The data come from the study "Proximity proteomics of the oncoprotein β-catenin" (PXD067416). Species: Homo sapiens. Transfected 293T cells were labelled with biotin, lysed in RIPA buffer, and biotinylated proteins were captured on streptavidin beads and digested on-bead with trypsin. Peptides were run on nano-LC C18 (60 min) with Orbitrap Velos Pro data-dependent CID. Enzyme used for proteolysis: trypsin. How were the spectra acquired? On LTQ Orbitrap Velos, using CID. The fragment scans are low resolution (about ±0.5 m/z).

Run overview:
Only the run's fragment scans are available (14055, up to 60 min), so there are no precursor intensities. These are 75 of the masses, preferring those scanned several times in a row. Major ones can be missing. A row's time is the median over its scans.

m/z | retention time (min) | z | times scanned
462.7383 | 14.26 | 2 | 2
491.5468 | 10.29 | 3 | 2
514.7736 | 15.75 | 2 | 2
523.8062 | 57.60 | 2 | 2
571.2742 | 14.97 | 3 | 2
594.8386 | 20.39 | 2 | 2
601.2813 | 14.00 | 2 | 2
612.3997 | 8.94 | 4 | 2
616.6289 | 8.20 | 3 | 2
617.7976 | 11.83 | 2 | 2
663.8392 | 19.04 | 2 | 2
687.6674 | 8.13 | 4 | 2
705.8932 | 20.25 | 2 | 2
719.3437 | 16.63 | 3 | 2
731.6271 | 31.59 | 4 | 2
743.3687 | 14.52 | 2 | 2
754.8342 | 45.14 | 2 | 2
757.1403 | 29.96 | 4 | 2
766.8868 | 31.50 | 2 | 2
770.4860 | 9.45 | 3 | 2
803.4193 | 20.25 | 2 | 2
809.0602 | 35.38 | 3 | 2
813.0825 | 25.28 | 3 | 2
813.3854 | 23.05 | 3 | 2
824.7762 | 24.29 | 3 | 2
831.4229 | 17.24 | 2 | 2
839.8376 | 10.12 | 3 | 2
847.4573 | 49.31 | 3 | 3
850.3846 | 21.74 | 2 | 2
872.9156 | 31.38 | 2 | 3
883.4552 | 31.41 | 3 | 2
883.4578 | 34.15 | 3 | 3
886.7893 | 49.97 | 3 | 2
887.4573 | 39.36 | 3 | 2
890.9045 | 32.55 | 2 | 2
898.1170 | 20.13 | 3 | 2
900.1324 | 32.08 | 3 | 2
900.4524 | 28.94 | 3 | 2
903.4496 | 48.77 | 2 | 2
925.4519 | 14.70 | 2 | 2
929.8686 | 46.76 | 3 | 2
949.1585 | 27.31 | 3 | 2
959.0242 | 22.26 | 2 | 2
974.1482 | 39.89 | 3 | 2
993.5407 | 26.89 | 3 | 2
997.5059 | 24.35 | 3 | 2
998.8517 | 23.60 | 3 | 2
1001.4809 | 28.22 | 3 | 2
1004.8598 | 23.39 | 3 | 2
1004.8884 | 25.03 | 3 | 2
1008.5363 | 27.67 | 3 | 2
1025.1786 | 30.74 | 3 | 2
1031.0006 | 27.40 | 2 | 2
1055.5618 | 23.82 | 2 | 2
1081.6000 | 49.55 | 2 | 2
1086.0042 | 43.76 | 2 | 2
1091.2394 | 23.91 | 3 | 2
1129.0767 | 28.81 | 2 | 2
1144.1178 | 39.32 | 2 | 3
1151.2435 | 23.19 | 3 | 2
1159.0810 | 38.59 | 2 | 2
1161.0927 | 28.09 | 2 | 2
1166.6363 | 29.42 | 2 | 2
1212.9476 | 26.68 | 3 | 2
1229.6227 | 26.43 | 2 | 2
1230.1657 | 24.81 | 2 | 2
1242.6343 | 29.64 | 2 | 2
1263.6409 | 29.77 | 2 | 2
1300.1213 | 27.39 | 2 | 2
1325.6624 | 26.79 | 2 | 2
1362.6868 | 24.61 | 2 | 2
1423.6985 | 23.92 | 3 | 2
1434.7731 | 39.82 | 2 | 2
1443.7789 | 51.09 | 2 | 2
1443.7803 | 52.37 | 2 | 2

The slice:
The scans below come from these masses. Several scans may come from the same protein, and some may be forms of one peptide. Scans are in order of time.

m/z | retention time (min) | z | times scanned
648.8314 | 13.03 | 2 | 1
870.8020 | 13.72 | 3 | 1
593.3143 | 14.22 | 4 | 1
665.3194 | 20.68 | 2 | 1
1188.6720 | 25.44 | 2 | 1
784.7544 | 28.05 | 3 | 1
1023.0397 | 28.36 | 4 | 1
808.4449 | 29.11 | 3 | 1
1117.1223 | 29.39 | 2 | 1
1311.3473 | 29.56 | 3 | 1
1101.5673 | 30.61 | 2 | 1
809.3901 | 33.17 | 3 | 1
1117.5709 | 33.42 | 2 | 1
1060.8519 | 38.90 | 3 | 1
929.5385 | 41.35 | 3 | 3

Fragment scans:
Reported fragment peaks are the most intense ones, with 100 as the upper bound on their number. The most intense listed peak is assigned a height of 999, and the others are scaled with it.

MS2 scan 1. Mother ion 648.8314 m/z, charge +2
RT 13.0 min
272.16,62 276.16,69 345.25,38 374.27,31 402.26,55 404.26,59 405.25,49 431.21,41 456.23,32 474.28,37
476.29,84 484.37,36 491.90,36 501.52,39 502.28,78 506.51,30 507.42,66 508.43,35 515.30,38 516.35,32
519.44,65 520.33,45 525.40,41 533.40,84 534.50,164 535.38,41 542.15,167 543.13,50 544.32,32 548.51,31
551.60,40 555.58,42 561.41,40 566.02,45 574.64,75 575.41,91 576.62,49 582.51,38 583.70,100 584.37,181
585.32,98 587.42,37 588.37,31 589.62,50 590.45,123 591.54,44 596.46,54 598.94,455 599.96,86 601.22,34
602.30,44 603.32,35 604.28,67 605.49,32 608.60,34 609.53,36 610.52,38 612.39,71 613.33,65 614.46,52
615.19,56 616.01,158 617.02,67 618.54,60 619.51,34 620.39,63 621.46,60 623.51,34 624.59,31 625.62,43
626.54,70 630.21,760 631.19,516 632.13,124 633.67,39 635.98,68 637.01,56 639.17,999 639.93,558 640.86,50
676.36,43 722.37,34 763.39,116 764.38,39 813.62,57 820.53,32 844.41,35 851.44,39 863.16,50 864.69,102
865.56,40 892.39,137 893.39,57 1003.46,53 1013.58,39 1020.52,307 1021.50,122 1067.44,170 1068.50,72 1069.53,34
Peptide call: FKQESTVATER at M+1 [0.90]
Source protein: Pinin (PNN, Q9H307)
Peak labels:
ion	m/z
y4	476.29
y5 +V	575.41
y6 +T	676.36
y7 +S	763.39
y8 +E	892.39
y9 +Q	1020.52
b2 +FK	276.16
b3 +Q	404.26
b4 +E	533.40
b5 +S	620.39
b7 +TV	820.53
b4-H2O	515.30
b5-H2O	602.30
precursor-H2O++	639.17
y7 isotope	764.38
y8 isotope	893.39
y9 isotope	1021.50

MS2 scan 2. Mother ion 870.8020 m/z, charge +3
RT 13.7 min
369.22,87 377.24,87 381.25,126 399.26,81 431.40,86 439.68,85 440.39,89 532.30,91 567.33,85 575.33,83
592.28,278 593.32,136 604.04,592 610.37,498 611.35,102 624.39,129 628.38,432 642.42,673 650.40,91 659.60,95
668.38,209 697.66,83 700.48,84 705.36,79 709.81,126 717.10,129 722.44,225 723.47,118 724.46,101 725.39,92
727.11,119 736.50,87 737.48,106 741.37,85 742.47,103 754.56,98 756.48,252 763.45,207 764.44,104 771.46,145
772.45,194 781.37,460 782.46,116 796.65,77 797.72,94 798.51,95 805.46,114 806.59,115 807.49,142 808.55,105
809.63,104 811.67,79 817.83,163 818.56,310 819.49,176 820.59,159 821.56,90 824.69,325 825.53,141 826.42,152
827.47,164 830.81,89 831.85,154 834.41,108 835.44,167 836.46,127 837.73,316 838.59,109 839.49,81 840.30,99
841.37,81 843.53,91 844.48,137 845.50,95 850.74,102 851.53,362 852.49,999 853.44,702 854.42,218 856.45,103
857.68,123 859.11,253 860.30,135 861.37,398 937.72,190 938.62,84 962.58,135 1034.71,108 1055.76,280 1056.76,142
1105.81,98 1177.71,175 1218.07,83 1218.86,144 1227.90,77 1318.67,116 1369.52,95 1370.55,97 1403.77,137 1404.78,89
Peptide call: VPASQPRPESKPESQIPPQRPQR at M+1 [0.70]
Source protein: Ras GTPase-activating protein-binding protein 1 (G3BP1, Q13283), if the peptide is right
Peak labels:
ion	m/z
y6	781.37
y10++	604.04
y11++ +E	668.38
y12++ +P	717.10
y14++ +SK	824.69
y16++ +PE	937.72
y22+++	837.73
b7	736.50
b9 +PE	962.58
b11 +SK	1177.71
b13 +PE	1403.77
b17+++	610.37
b20++ +PQR	1105.81
b22++ +PQ	1218.07
y6-H2O	763.45
y6-H2O isotope	764.44
y6 isotope	782.46
b13 isotope	1404.78

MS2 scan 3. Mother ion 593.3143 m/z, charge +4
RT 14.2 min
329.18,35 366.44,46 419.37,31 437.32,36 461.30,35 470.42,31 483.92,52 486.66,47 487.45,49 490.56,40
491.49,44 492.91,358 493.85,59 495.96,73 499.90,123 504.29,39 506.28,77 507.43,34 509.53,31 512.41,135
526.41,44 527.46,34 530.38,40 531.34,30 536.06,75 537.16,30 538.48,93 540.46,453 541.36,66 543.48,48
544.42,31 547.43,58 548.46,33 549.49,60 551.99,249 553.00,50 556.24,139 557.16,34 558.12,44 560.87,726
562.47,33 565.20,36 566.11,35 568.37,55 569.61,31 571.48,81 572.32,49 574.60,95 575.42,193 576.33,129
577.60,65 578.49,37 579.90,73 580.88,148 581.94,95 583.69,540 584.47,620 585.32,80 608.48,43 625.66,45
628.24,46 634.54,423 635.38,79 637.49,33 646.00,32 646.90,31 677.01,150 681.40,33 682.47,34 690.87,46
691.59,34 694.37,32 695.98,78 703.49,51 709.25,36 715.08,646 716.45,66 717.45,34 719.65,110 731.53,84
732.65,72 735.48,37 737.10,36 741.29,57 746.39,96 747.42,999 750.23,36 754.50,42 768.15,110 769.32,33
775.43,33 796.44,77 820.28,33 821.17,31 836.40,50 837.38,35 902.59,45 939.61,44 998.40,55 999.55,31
Peptide call: MPGGPKPGGGPGLSTPGGHPKPPHR [0.75]; alternatively SVRFSPGAHYLLTGSYDMKIK [0.15]
The fragments do not clearly separate these candidates.
Source protein: Splicing factor, proline- and glutamine-rich (SFPQ, P23246), if the peptide is right
Peak labels for the leading candidate:
ion	m/z
y4	506.28
y6 +PK	731.53
y10++	540.46
y14++	719.65
y15++ +P	768.15
y15+++	512.41
y21+++	677.01
y24+++ +PGG	747.42
b6	568.37
b10	836.40
y12++ or y5	634.54
y4 isotope	507.43
b10 isotope	837.38

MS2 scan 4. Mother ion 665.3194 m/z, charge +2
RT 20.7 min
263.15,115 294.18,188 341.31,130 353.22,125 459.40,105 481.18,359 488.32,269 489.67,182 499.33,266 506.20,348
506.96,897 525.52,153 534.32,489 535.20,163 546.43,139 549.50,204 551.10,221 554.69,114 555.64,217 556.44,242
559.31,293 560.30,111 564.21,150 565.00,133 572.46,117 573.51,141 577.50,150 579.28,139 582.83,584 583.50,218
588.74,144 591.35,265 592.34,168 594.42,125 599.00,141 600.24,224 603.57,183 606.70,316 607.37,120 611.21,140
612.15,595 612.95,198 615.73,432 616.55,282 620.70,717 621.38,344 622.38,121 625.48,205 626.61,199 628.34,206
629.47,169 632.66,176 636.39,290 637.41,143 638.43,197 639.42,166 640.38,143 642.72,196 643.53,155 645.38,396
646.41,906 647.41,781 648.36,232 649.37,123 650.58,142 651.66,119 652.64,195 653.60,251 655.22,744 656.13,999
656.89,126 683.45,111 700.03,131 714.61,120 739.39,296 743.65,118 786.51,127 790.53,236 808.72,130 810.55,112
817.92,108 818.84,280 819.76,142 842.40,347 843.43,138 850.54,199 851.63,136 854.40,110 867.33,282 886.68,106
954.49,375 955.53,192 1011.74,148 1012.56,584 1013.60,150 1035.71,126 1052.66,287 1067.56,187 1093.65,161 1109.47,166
Peptide call: FDLSQNHPLGMA [0.99]
Source protein: Fatty acid synthase (FASN, P49327)
Peak labels:
ion	m/z
y5	488.32
y6 +H	625.48
y7 +N	739.39
y9 +SQ	954.49
y10 +L	1067.56
y10++	534.32
b2 +FD	263.15
b5 +LSQ	591.35
b7 +NH	842.40
b10 +PLG	1109.47
precursor-H2O++	656.13
b7 isotope	843.43
y9 isotope	955.53

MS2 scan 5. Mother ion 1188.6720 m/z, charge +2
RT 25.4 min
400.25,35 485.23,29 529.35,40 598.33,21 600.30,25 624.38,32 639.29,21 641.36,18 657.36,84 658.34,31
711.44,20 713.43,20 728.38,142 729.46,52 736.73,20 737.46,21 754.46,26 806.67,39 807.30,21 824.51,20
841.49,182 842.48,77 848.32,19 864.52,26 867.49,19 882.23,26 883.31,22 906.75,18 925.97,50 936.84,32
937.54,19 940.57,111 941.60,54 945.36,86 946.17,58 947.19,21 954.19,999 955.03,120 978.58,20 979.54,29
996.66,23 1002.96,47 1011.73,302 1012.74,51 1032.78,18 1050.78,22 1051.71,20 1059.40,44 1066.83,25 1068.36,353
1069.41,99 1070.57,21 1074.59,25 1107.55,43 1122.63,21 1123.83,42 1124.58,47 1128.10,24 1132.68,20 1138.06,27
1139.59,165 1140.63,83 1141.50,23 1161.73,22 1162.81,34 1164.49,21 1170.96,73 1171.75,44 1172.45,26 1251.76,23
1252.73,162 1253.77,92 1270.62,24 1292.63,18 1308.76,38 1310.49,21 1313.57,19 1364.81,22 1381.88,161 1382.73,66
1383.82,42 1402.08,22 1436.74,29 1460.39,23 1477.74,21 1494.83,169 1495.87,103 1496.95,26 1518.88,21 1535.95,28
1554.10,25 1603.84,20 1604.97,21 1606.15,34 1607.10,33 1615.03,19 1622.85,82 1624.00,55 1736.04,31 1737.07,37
Peptide call: LQLN[Deamidated]GNLQLELAQVLAQERPK [0.95]
Source protein: Fatty acid synthase (FASN, P49327)
Peak labels:
ion	m/z
y3 +RPK	400.25
y4 +E	529.35
y5 +Q	657.36
y6 +A	728.38
y7 +L	841.49
y8 +V	940.57
y10 +AQ	1139.59
y11 +L	1252.73
y12 +E	1381.88
y13 +L	1494.83
y14 +Q	1622.85
y15 +L	1736.04
y17++ +GN	954.19
y18++ +N[Deamidated]	1011.73
y19++ +L	1068.36
b6	641.36
b7 +L	754.46
b10 +QLE	1124.58
b12 +LA	1308.76
b13 +Q	1436.74
b14 +V	1535.95
y5-H2O	639.29
y6-NH3	711.44
y7-NH3	824.51
y10-NH3	1122.63
y12-NH3	1364.81
b6-NH3	624.38
b7-NH3	737.46
b8-H2O	864.52
b9-NH3	978.58
b10-NH3	1107.55
b14-NH3	1518.88
y5 isotope	658.34
y6 isotope	729.46
y7 isotope	842.48
y8 isotope	941.60
y10 isotope	1140.63
y11 isotope	1253.77
y12 isotope	1382.73
y13 isotope	1495.87
y14 isotope	1624.00
y15 isotope	1737.07

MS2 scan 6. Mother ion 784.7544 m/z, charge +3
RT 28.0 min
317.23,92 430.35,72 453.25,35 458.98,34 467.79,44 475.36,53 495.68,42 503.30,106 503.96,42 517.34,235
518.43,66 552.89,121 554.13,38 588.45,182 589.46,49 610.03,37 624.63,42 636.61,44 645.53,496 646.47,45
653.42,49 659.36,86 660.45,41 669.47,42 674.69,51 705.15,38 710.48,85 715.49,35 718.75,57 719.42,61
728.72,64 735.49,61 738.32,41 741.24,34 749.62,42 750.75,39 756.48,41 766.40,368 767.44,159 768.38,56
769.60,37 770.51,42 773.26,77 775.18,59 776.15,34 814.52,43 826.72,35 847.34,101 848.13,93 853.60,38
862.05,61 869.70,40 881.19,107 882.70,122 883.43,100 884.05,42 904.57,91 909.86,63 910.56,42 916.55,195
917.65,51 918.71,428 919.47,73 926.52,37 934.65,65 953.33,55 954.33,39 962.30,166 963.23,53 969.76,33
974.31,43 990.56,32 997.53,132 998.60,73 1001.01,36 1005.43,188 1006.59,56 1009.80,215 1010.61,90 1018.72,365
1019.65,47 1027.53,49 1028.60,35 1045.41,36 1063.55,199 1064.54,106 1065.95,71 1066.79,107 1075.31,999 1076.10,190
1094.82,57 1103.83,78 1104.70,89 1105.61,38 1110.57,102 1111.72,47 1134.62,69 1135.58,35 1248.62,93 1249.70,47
Peptide call: HLVMGDIPAAVNAFQEAASLLGK [0.99]
Source protein: Nuclear autoantigenic sperm protein (NASP, P49321)
Peak labels:
ion	m/z
y3 +LGK	317.23
y4 +L	430.35
y5 +S	517.34
y6 +A	588.45
y7 +A	659.36
y9 +QE	916.55
y10 +F	1063.55
y11 +A	1134.62
y12 +N	1248.62
b7	766.40
b10 +PAA	1005.43
b10++	503.30
b11 +V	1104.70
b11++	552.89
b13++ +NA	645.53
b16++ +FQE	847.34
b17++ +A	883.43
b18++ +A	918.71
b19++ +S	962.30
b20++ +L	1018.72
b21++ +L	1075.31
y5 isotope	518.43
y6 isotope	589.46
y7 isotope	660.45
b7 isotope	767.44
y9 isotope	917.65
b10 isotope	1006.59
y10 isotope	1064.54
b11 isotope	1105.61
y11 isotope	1135.58
y12 isotope	1249.70

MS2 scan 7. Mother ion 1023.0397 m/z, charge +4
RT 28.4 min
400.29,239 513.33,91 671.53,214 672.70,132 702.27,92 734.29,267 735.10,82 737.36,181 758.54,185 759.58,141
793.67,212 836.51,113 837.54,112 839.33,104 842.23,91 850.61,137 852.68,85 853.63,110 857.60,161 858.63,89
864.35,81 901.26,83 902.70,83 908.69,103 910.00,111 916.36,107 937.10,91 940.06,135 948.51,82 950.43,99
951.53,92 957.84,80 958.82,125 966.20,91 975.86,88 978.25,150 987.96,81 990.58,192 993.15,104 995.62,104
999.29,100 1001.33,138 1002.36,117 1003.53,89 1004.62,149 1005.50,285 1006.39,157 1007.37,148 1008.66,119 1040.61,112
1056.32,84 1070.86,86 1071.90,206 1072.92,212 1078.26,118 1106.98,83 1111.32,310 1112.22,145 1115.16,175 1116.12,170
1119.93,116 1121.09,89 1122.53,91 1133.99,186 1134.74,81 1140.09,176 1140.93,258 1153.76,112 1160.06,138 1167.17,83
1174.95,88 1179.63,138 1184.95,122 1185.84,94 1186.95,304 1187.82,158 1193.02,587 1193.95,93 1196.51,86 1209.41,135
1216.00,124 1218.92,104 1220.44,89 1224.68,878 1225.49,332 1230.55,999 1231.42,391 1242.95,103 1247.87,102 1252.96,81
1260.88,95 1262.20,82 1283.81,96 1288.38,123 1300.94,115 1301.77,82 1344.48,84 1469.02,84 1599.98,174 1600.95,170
Peptide call: RHEGLPGLAVQWGAIGDVGILVETMSTNDTIVSGTLPQR at M+1 [0.40]; alternatively RHEGLPGLAVQWGAIGDVGILVETMSTN[Deamidated]DTIVSGTLPQR [0.25]; alternatively RHEGLPGLAVQ[Deamidated]WGAIGDVGILVETMSTNDTIVSGTLPQR [0.10]
Source protein: Fatty acid synthase (FASN, P49327), if the peptide is right
Peak labels for the leading candidate:
ion	m/z
y3 +PQR	400.29
y4 +L	513.33
y6 +GT	671.53
y7 +S	758.54
y8 +V	857.60
y11 +DTI	1186.95
b15++	793.67
b19++	957.84
b21++ +IL	1070.86
b23++ +VE	1184.95
b35+++	1193.02
b36+++ +L	1230.55
y12-NH3	1283.81
b32+++ or b22-H2O++	1111.32
b25++ or y12	1300.94
y26++ or b26++	1344.48
y8 isotope	858.63
y11 isotope	1187.82

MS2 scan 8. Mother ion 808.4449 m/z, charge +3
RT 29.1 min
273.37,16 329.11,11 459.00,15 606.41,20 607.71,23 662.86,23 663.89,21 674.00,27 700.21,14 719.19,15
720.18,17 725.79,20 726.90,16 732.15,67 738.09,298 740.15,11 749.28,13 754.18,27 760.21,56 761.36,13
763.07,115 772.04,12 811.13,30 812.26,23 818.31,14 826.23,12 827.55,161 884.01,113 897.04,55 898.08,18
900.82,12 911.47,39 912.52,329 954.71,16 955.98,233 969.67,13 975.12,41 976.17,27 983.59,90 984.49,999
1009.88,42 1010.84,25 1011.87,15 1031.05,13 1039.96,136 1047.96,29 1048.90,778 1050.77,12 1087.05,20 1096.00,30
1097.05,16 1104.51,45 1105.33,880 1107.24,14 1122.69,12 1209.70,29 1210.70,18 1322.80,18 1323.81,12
Peptide call: TLLEGSGLESIISIIHSSLAEPR at M+1 [0.85]
Source protein: Fatty acid synthase (FASN, P49327)
Peak labels:
ion	m/z
y11	1209.70
y17++	911.47
y19++ +GS	983.59
y20++ +E	1047.96
y20-NH3++	1039.96
y11 isotope	1210.70

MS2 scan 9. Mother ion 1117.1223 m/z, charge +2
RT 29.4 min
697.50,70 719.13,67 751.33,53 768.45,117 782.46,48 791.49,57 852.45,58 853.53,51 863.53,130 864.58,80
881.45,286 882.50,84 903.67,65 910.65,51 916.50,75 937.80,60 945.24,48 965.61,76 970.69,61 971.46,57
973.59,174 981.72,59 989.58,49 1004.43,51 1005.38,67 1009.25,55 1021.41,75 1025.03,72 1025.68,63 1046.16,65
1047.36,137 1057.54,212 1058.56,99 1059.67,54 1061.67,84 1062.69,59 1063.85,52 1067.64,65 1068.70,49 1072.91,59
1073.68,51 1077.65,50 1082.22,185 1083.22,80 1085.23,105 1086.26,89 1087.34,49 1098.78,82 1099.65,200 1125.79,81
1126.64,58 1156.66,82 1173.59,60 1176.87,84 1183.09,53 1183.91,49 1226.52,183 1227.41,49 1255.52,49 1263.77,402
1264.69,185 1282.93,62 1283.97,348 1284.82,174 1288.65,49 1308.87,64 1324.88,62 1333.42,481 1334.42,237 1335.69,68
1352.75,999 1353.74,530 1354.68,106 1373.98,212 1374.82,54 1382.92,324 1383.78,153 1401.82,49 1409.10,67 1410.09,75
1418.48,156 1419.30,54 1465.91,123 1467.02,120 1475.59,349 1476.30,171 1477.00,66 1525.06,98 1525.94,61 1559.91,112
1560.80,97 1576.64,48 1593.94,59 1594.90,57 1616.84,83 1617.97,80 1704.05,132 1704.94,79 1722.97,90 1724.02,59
Peptide call: ALGLGVEQLPVVFEDVVLHQA [0.99]
Source protein: Fatty acid synthase (FASN, P49327)
Peak labels:
ion	m/z
y8	910.65
y9 +F	1057.54
y10 +V	1156.66
y12 +PV	1352.75
y13 +L	1465.91
y14 +Q	1593.94
y15 +E	1722.97
b8	768.45
b9 +L	881.45
b11 +PV	1077.65
b12 +V	1176.87
y12-NH3	1335.69
b8-NH3	751.33
b9-H2O	863.53
b9 isotope	882.50
y9 isotope	1058.56
y12 isotope	1353.74
y13 isotope	1467.02
y14 isotope	1594.90
y15 isotope	1724.02

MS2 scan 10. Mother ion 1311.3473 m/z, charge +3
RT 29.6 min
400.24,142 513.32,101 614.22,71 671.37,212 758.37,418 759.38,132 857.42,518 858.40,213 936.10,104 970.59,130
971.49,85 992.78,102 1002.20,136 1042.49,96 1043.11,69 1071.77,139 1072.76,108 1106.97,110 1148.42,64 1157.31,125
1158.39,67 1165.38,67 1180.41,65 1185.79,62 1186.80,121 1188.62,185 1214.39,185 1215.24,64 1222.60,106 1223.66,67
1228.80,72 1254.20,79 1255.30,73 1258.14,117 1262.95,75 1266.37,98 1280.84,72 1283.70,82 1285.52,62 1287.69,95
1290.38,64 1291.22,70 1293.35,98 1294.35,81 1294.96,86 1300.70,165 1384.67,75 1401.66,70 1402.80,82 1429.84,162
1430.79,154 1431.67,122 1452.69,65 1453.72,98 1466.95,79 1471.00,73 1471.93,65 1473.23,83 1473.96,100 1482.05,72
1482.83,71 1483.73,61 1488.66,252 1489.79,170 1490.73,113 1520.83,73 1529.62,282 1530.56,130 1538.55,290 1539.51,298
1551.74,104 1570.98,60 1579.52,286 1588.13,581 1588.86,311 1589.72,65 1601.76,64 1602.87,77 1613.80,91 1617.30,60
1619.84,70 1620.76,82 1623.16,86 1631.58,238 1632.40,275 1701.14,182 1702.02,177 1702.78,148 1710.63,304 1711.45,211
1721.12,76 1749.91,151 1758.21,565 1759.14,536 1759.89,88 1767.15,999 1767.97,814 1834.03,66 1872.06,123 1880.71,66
Peptide call: HEGLPGLAVQWGAIGDVGILVETMSTNDTIVSGTLPQR [0.99]
Source protein: Fatty acid synthase (FASN, P49327)
Peak labels:
ion	m/z
y3 +PQR	400.24
y4 +L	513.32
y5 +T	614.22
y6 +G	671.37
y7 +S	758.37
y8 +V	857.42
y9 +I	970.59
y10 +T	1071.77
y11 +D	1186.80
y12 +N	1300.70
y13 +T	1401.66
y14 +S	1488.66
y15 +M	1619.84
y30++	1579.52
b11	1188.62
b14 +GAI	1429.84
b19++	936.10
b20++ +L	992.78
b21++ +V	1042.49
b22++ +E	1106.97
b24++ +TM	1222.60
b25++ +S	1266.37
b29++	1482.05
b30++ +I	1538.55
b31++ +V	1588.13
b32++ +S	1631.58
b34++ +GT	1710.63
b35++ +L	1767.15
y12-NH3	1283.70
y13-NH3	1384.67
y15-NH3	1602.87
y29-H2O++	1520.83
b23++ or y22-H2O++	1157.31
b35-H2O++ or b18	1758.21
y7 isotope	759.38
y8 isotope	858.40
y9 isotope	971.49
y10 isotope	1072.76
b14 isotope	1430.79
y14 isotope	1489.79
y15 isotope	1620.76

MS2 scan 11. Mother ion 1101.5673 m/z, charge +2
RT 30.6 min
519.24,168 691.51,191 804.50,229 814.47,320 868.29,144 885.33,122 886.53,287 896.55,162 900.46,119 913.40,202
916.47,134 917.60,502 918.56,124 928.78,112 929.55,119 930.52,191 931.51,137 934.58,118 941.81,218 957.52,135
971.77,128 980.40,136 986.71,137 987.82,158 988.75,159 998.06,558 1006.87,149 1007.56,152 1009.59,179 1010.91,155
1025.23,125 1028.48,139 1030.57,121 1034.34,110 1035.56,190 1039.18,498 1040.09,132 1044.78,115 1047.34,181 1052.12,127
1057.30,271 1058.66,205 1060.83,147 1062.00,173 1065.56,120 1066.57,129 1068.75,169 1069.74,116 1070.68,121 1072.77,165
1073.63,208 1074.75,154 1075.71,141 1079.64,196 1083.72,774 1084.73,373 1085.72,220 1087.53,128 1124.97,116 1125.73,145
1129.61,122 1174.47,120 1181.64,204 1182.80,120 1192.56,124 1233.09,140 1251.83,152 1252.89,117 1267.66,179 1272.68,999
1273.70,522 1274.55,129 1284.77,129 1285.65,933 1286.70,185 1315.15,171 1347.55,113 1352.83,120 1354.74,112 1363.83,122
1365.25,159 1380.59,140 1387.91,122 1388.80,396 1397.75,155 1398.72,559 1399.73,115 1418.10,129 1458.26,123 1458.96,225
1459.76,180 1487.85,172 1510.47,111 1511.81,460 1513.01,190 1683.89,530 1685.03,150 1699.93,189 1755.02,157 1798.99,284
Peptide call: GFDQAPVVDEAGVILGMVTLGN [0.99]
Source protein: Cystathionine beta-synthase (CBS, P35520)
Peak labels:
ion	m/z
y7	691.51
y8 +L	804.50
y9 +I	917.60
y11 +GV	1073.63
y13 +EA	1273.70
y14 +D	1388.80
y15 +V	1487.85
y17 +PV	1683.89
y18 +A	1755.02
b5	519.24
b8 +PVV	814.47
b9 +D	929.55
b10 +E	1058.66
b11 +A	1129.61
b13 +GV	1285.65
b14 +I	1398.72
b15 +L	1511.81
b17 +GM	1699.93
b18 +V	1798.99
b13-H2O	1267.66
a10	1030.57
y9 isotope	918.56
y11 isotope	1074.75
y13 isotope	1274.55
b13 isotope	1286.70
b14 isotope	1399.73
y17 isotope	1685.03

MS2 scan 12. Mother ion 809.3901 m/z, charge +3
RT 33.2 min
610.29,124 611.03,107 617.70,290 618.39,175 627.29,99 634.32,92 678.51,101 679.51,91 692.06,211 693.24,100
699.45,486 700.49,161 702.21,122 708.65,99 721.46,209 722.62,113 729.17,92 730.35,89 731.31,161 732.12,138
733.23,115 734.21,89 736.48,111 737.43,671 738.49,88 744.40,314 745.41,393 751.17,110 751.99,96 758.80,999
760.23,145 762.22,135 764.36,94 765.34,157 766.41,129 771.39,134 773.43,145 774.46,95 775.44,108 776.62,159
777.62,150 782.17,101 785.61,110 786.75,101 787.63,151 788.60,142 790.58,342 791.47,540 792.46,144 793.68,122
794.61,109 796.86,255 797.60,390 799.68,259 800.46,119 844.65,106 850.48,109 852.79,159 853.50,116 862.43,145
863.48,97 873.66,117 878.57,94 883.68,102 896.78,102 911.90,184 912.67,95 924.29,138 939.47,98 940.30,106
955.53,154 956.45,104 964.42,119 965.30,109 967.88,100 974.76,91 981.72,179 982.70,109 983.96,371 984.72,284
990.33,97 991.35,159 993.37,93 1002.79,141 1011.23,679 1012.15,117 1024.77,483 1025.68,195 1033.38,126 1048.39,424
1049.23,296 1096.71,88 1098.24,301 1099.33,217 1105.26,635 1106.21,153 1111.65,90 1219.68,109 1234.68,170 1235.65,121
Peptide call: no reliable match

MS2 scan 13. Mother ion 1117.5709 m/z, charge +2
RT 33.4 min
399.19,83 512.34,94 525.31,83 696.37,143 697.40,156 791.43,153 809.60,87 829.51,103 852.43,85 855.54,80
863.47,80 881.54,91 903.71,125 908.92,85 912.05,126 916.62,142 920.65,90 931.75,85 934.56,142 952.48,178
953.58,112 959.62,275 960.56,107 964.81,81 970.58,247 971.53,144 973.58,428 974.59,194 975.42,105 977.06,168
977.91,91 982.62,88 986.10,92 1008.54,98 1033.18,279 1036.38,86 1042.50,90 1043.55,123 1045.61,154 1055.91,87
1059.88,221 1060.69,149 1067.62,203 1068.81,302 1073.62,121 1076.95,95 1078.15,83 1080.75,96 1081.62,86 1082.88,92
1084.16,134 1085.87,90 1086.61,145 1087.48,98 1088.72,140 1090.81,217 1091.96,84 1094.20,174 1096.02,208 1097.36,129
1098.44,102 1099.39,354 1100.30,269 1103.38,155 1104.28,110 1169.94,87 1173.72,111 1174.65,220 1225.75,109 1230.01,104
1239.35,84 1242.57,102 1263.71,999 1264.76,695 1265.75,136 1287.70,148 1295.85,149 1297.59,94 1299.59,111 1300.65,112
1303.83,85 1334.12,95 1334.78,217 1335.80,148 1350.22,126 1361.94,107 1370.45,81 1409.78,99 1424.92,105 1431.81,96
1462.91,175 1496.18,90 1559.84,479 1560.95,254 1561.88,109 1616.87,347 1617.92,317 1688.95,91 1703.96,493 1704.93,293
Peptide call: DTVTISGPQAPVFEFVEQLR at M+1 [0.90]
Source protein: Fatty acid synthase (FASN, P49327)
Peak labels:
ion	m/z
y6	791.43
y7 +E	920.65
y10 +PVF	1263.71
y11 +A	1334.78
y12 +Q	1462.91
y13 +P	1559.84
y14 +G	1616.87
y15 +S	1703.96
y17++ +TI	959.62
y19++ +TV	1059.88
b10	970.58
b16	1688.95
b4-H2O	399.19
b5-H2O	512.34
b9-H2O	881.54
b10-H2O	952.48
y8 or b11	1067.62
b10-H2O isotope	953.58
b10 isotope	971.53
y10 isotope	1264.76
y11 isotope	1335.80
y13 isotope	1560.95
y14 isotope	1617.92
y15 isotope	1704.93

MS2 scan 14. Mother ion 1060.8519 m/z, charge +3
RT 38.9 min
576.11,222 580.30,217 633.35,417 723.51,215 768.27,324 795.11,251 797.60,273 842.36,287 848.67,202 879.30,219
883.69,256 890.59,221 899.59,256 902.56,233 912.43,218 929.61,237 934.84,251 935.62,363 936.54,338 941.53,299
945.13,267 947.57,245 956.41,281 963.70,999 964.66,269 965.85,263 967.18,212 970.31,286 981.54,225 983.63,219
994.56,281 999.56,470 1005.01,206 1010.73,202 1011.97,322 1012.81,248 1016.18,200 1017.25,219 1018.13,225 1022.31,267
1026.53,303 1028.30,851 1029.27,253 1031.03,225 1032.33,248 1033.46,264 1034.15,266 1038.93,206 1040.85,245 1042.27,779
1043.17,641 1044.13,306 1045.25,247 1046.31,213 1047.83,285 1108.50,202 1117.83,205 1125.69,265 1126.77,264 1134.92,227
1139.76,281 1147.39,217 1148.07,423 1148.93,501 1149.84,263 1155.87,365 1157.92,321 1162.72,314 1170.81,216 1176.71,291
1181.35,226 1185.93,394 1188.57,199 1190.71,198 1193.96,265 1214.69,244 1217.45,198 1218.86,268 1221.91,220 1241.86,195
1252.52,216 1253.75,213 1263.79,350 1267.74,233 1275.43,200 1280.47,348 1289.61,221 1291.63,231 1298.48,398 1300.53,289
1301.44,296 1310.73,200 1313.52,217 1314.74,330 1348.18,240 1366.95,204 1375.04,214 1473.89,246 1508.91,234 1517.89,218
Peptide call: LLAETHYQLGLAYGYNSQYDEAVAQFSK at M+1 [0.30]
Source protein: Nuclear autoantigenic sperm protein (NASP, P49321), if the peptide is right
Peak labels:
ion	m/z
y5	580.30
y9	994.56
y16++	935.62
y21++	1176.71
b8	956.41
b12	1310.73
b18++	1011.97
b23++	1300.53
b26++ or b13	1473.89

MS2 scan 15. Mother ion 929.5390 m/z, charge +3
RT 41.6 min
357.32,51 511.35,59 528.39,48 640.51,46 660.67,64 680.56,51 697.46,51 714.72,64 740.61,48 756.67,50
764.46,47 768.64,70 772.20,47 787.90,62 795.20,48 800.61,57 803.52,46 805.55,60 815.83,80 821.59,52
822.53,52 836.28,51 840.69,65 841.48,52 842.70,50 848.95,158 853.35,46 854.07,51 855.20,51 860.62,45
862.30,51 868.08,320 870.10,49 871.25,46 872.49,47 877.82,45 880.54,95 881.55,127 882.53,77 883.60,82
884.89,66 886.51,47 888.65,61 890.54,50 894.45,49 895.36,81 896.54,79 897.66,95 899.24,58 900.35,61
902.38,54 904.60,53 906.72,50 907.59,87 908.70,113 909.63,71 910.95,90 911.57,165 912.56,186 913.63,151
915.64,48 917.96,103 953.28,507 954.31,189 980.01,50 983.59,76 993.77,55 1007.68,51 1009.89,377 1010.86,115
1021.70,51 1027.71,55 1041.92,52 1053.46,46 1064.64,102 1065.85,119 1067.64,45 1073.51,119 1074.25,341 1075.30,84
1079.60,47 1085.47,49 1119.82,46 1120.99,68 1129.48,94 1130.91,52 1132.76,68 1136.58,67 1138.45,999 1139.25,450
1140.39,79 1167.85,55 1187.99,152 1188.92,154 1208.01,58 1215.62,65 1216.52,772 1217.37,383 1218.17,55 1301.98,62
Peptide call: ALGLGVEQLPVVFEDVVLHQATILPK at M+1 [0.70]; alternatively ALGLGVEQLPVVFEDVVLHQ[Deamidated]ATILPK [0.15]
The extra dalton could be deamidation or an isotope peak.
Source protein: Fatty acid synthase (FASN, P49327)
Peak labels for the leading candidate:
ion	m/z
y3 +LPK	357.32
y8	907.59
y10 +VL	1119.82
y17++	953.28
y18++ +L	1009.89
y19++ +Q	1073.51
y20++ +E	1138.45
y21++ +V	1187.99
y22++ +G	1216.52
y23+++ +L	848.95
y24+++ +G	868.08
b6	511.35
b7 +E	640.51
b9 +QL	881.55
b17++	883.60
y20-H2O++ or y20-NH3++	1129.48
b9 isotope	882.53

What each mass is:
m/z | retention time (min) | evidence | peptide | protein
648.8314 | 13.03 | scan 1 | FKQESTVATER at M+1 | PNN
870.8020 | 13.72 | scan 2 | VPASQPRPESKPESQIPPQRPQR at M+1 (uncertain) | G3BP1, if the peptide is right
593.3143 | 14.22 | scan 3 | MPGGPKPGGGPGLSTPGGHPKPPHR (uncertain) | SFPQ, if the peptide is right
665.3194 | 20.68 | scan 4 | FDLSQNHPLGMA | FASN
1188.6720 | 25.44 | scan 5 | LQLN[Deamidated]GNLQLELAQVLAQERPK | FASN
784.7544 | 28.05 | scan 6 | HLVMGDIPAAVNAFQEAASLLGK | NASP
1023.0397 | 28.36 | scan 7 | RHEGLPGLAVQWGAIGDVGILVETMSTNDTIVSGTLPQR at M+1 (only a guess) | FASN, if the peptide is right
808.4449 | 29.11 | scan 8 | TLLEGSGLESIISIIHSSLAEPR at M+1 | FASN
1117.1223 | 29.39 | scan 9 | ALGLGVEQLPVVFEDVVLHQA | FASN
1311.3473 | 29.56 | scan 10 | HEGLPGLAVQWGAIGDVGILVETMSTNDTIVSGTLPQR | FASN
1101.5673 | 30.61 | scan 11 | GFDQAPVVDEAGVILGMVTLGN | CBS
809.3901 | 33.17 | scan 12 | unassigned | -
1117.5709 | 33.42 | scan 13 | DTVTISGPQAPVFEFVEQLR at M+1 | FASN
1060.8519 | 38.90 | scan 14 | LLAETHYQLGLAYGYNSQYDEAVAQFSK at M+1 (only a guess) | NASP, if the peptide is right
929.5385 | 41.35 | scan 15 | ALGLGVEQLPVVFEDVVLHQATILPK at M+1 (uncertain) | FASN

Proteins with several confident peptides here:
- Scans 4, 5, 8, 9, 10, 13 and 15: 7 peptides of Fatty acid synthase (FASN, P49327). These scans cover residues 647-666, 902-927, 1188-1208, 1772-1783, 2050-2087 and 2483-2505 of its 2511 residues. Scan 7 may belong here too.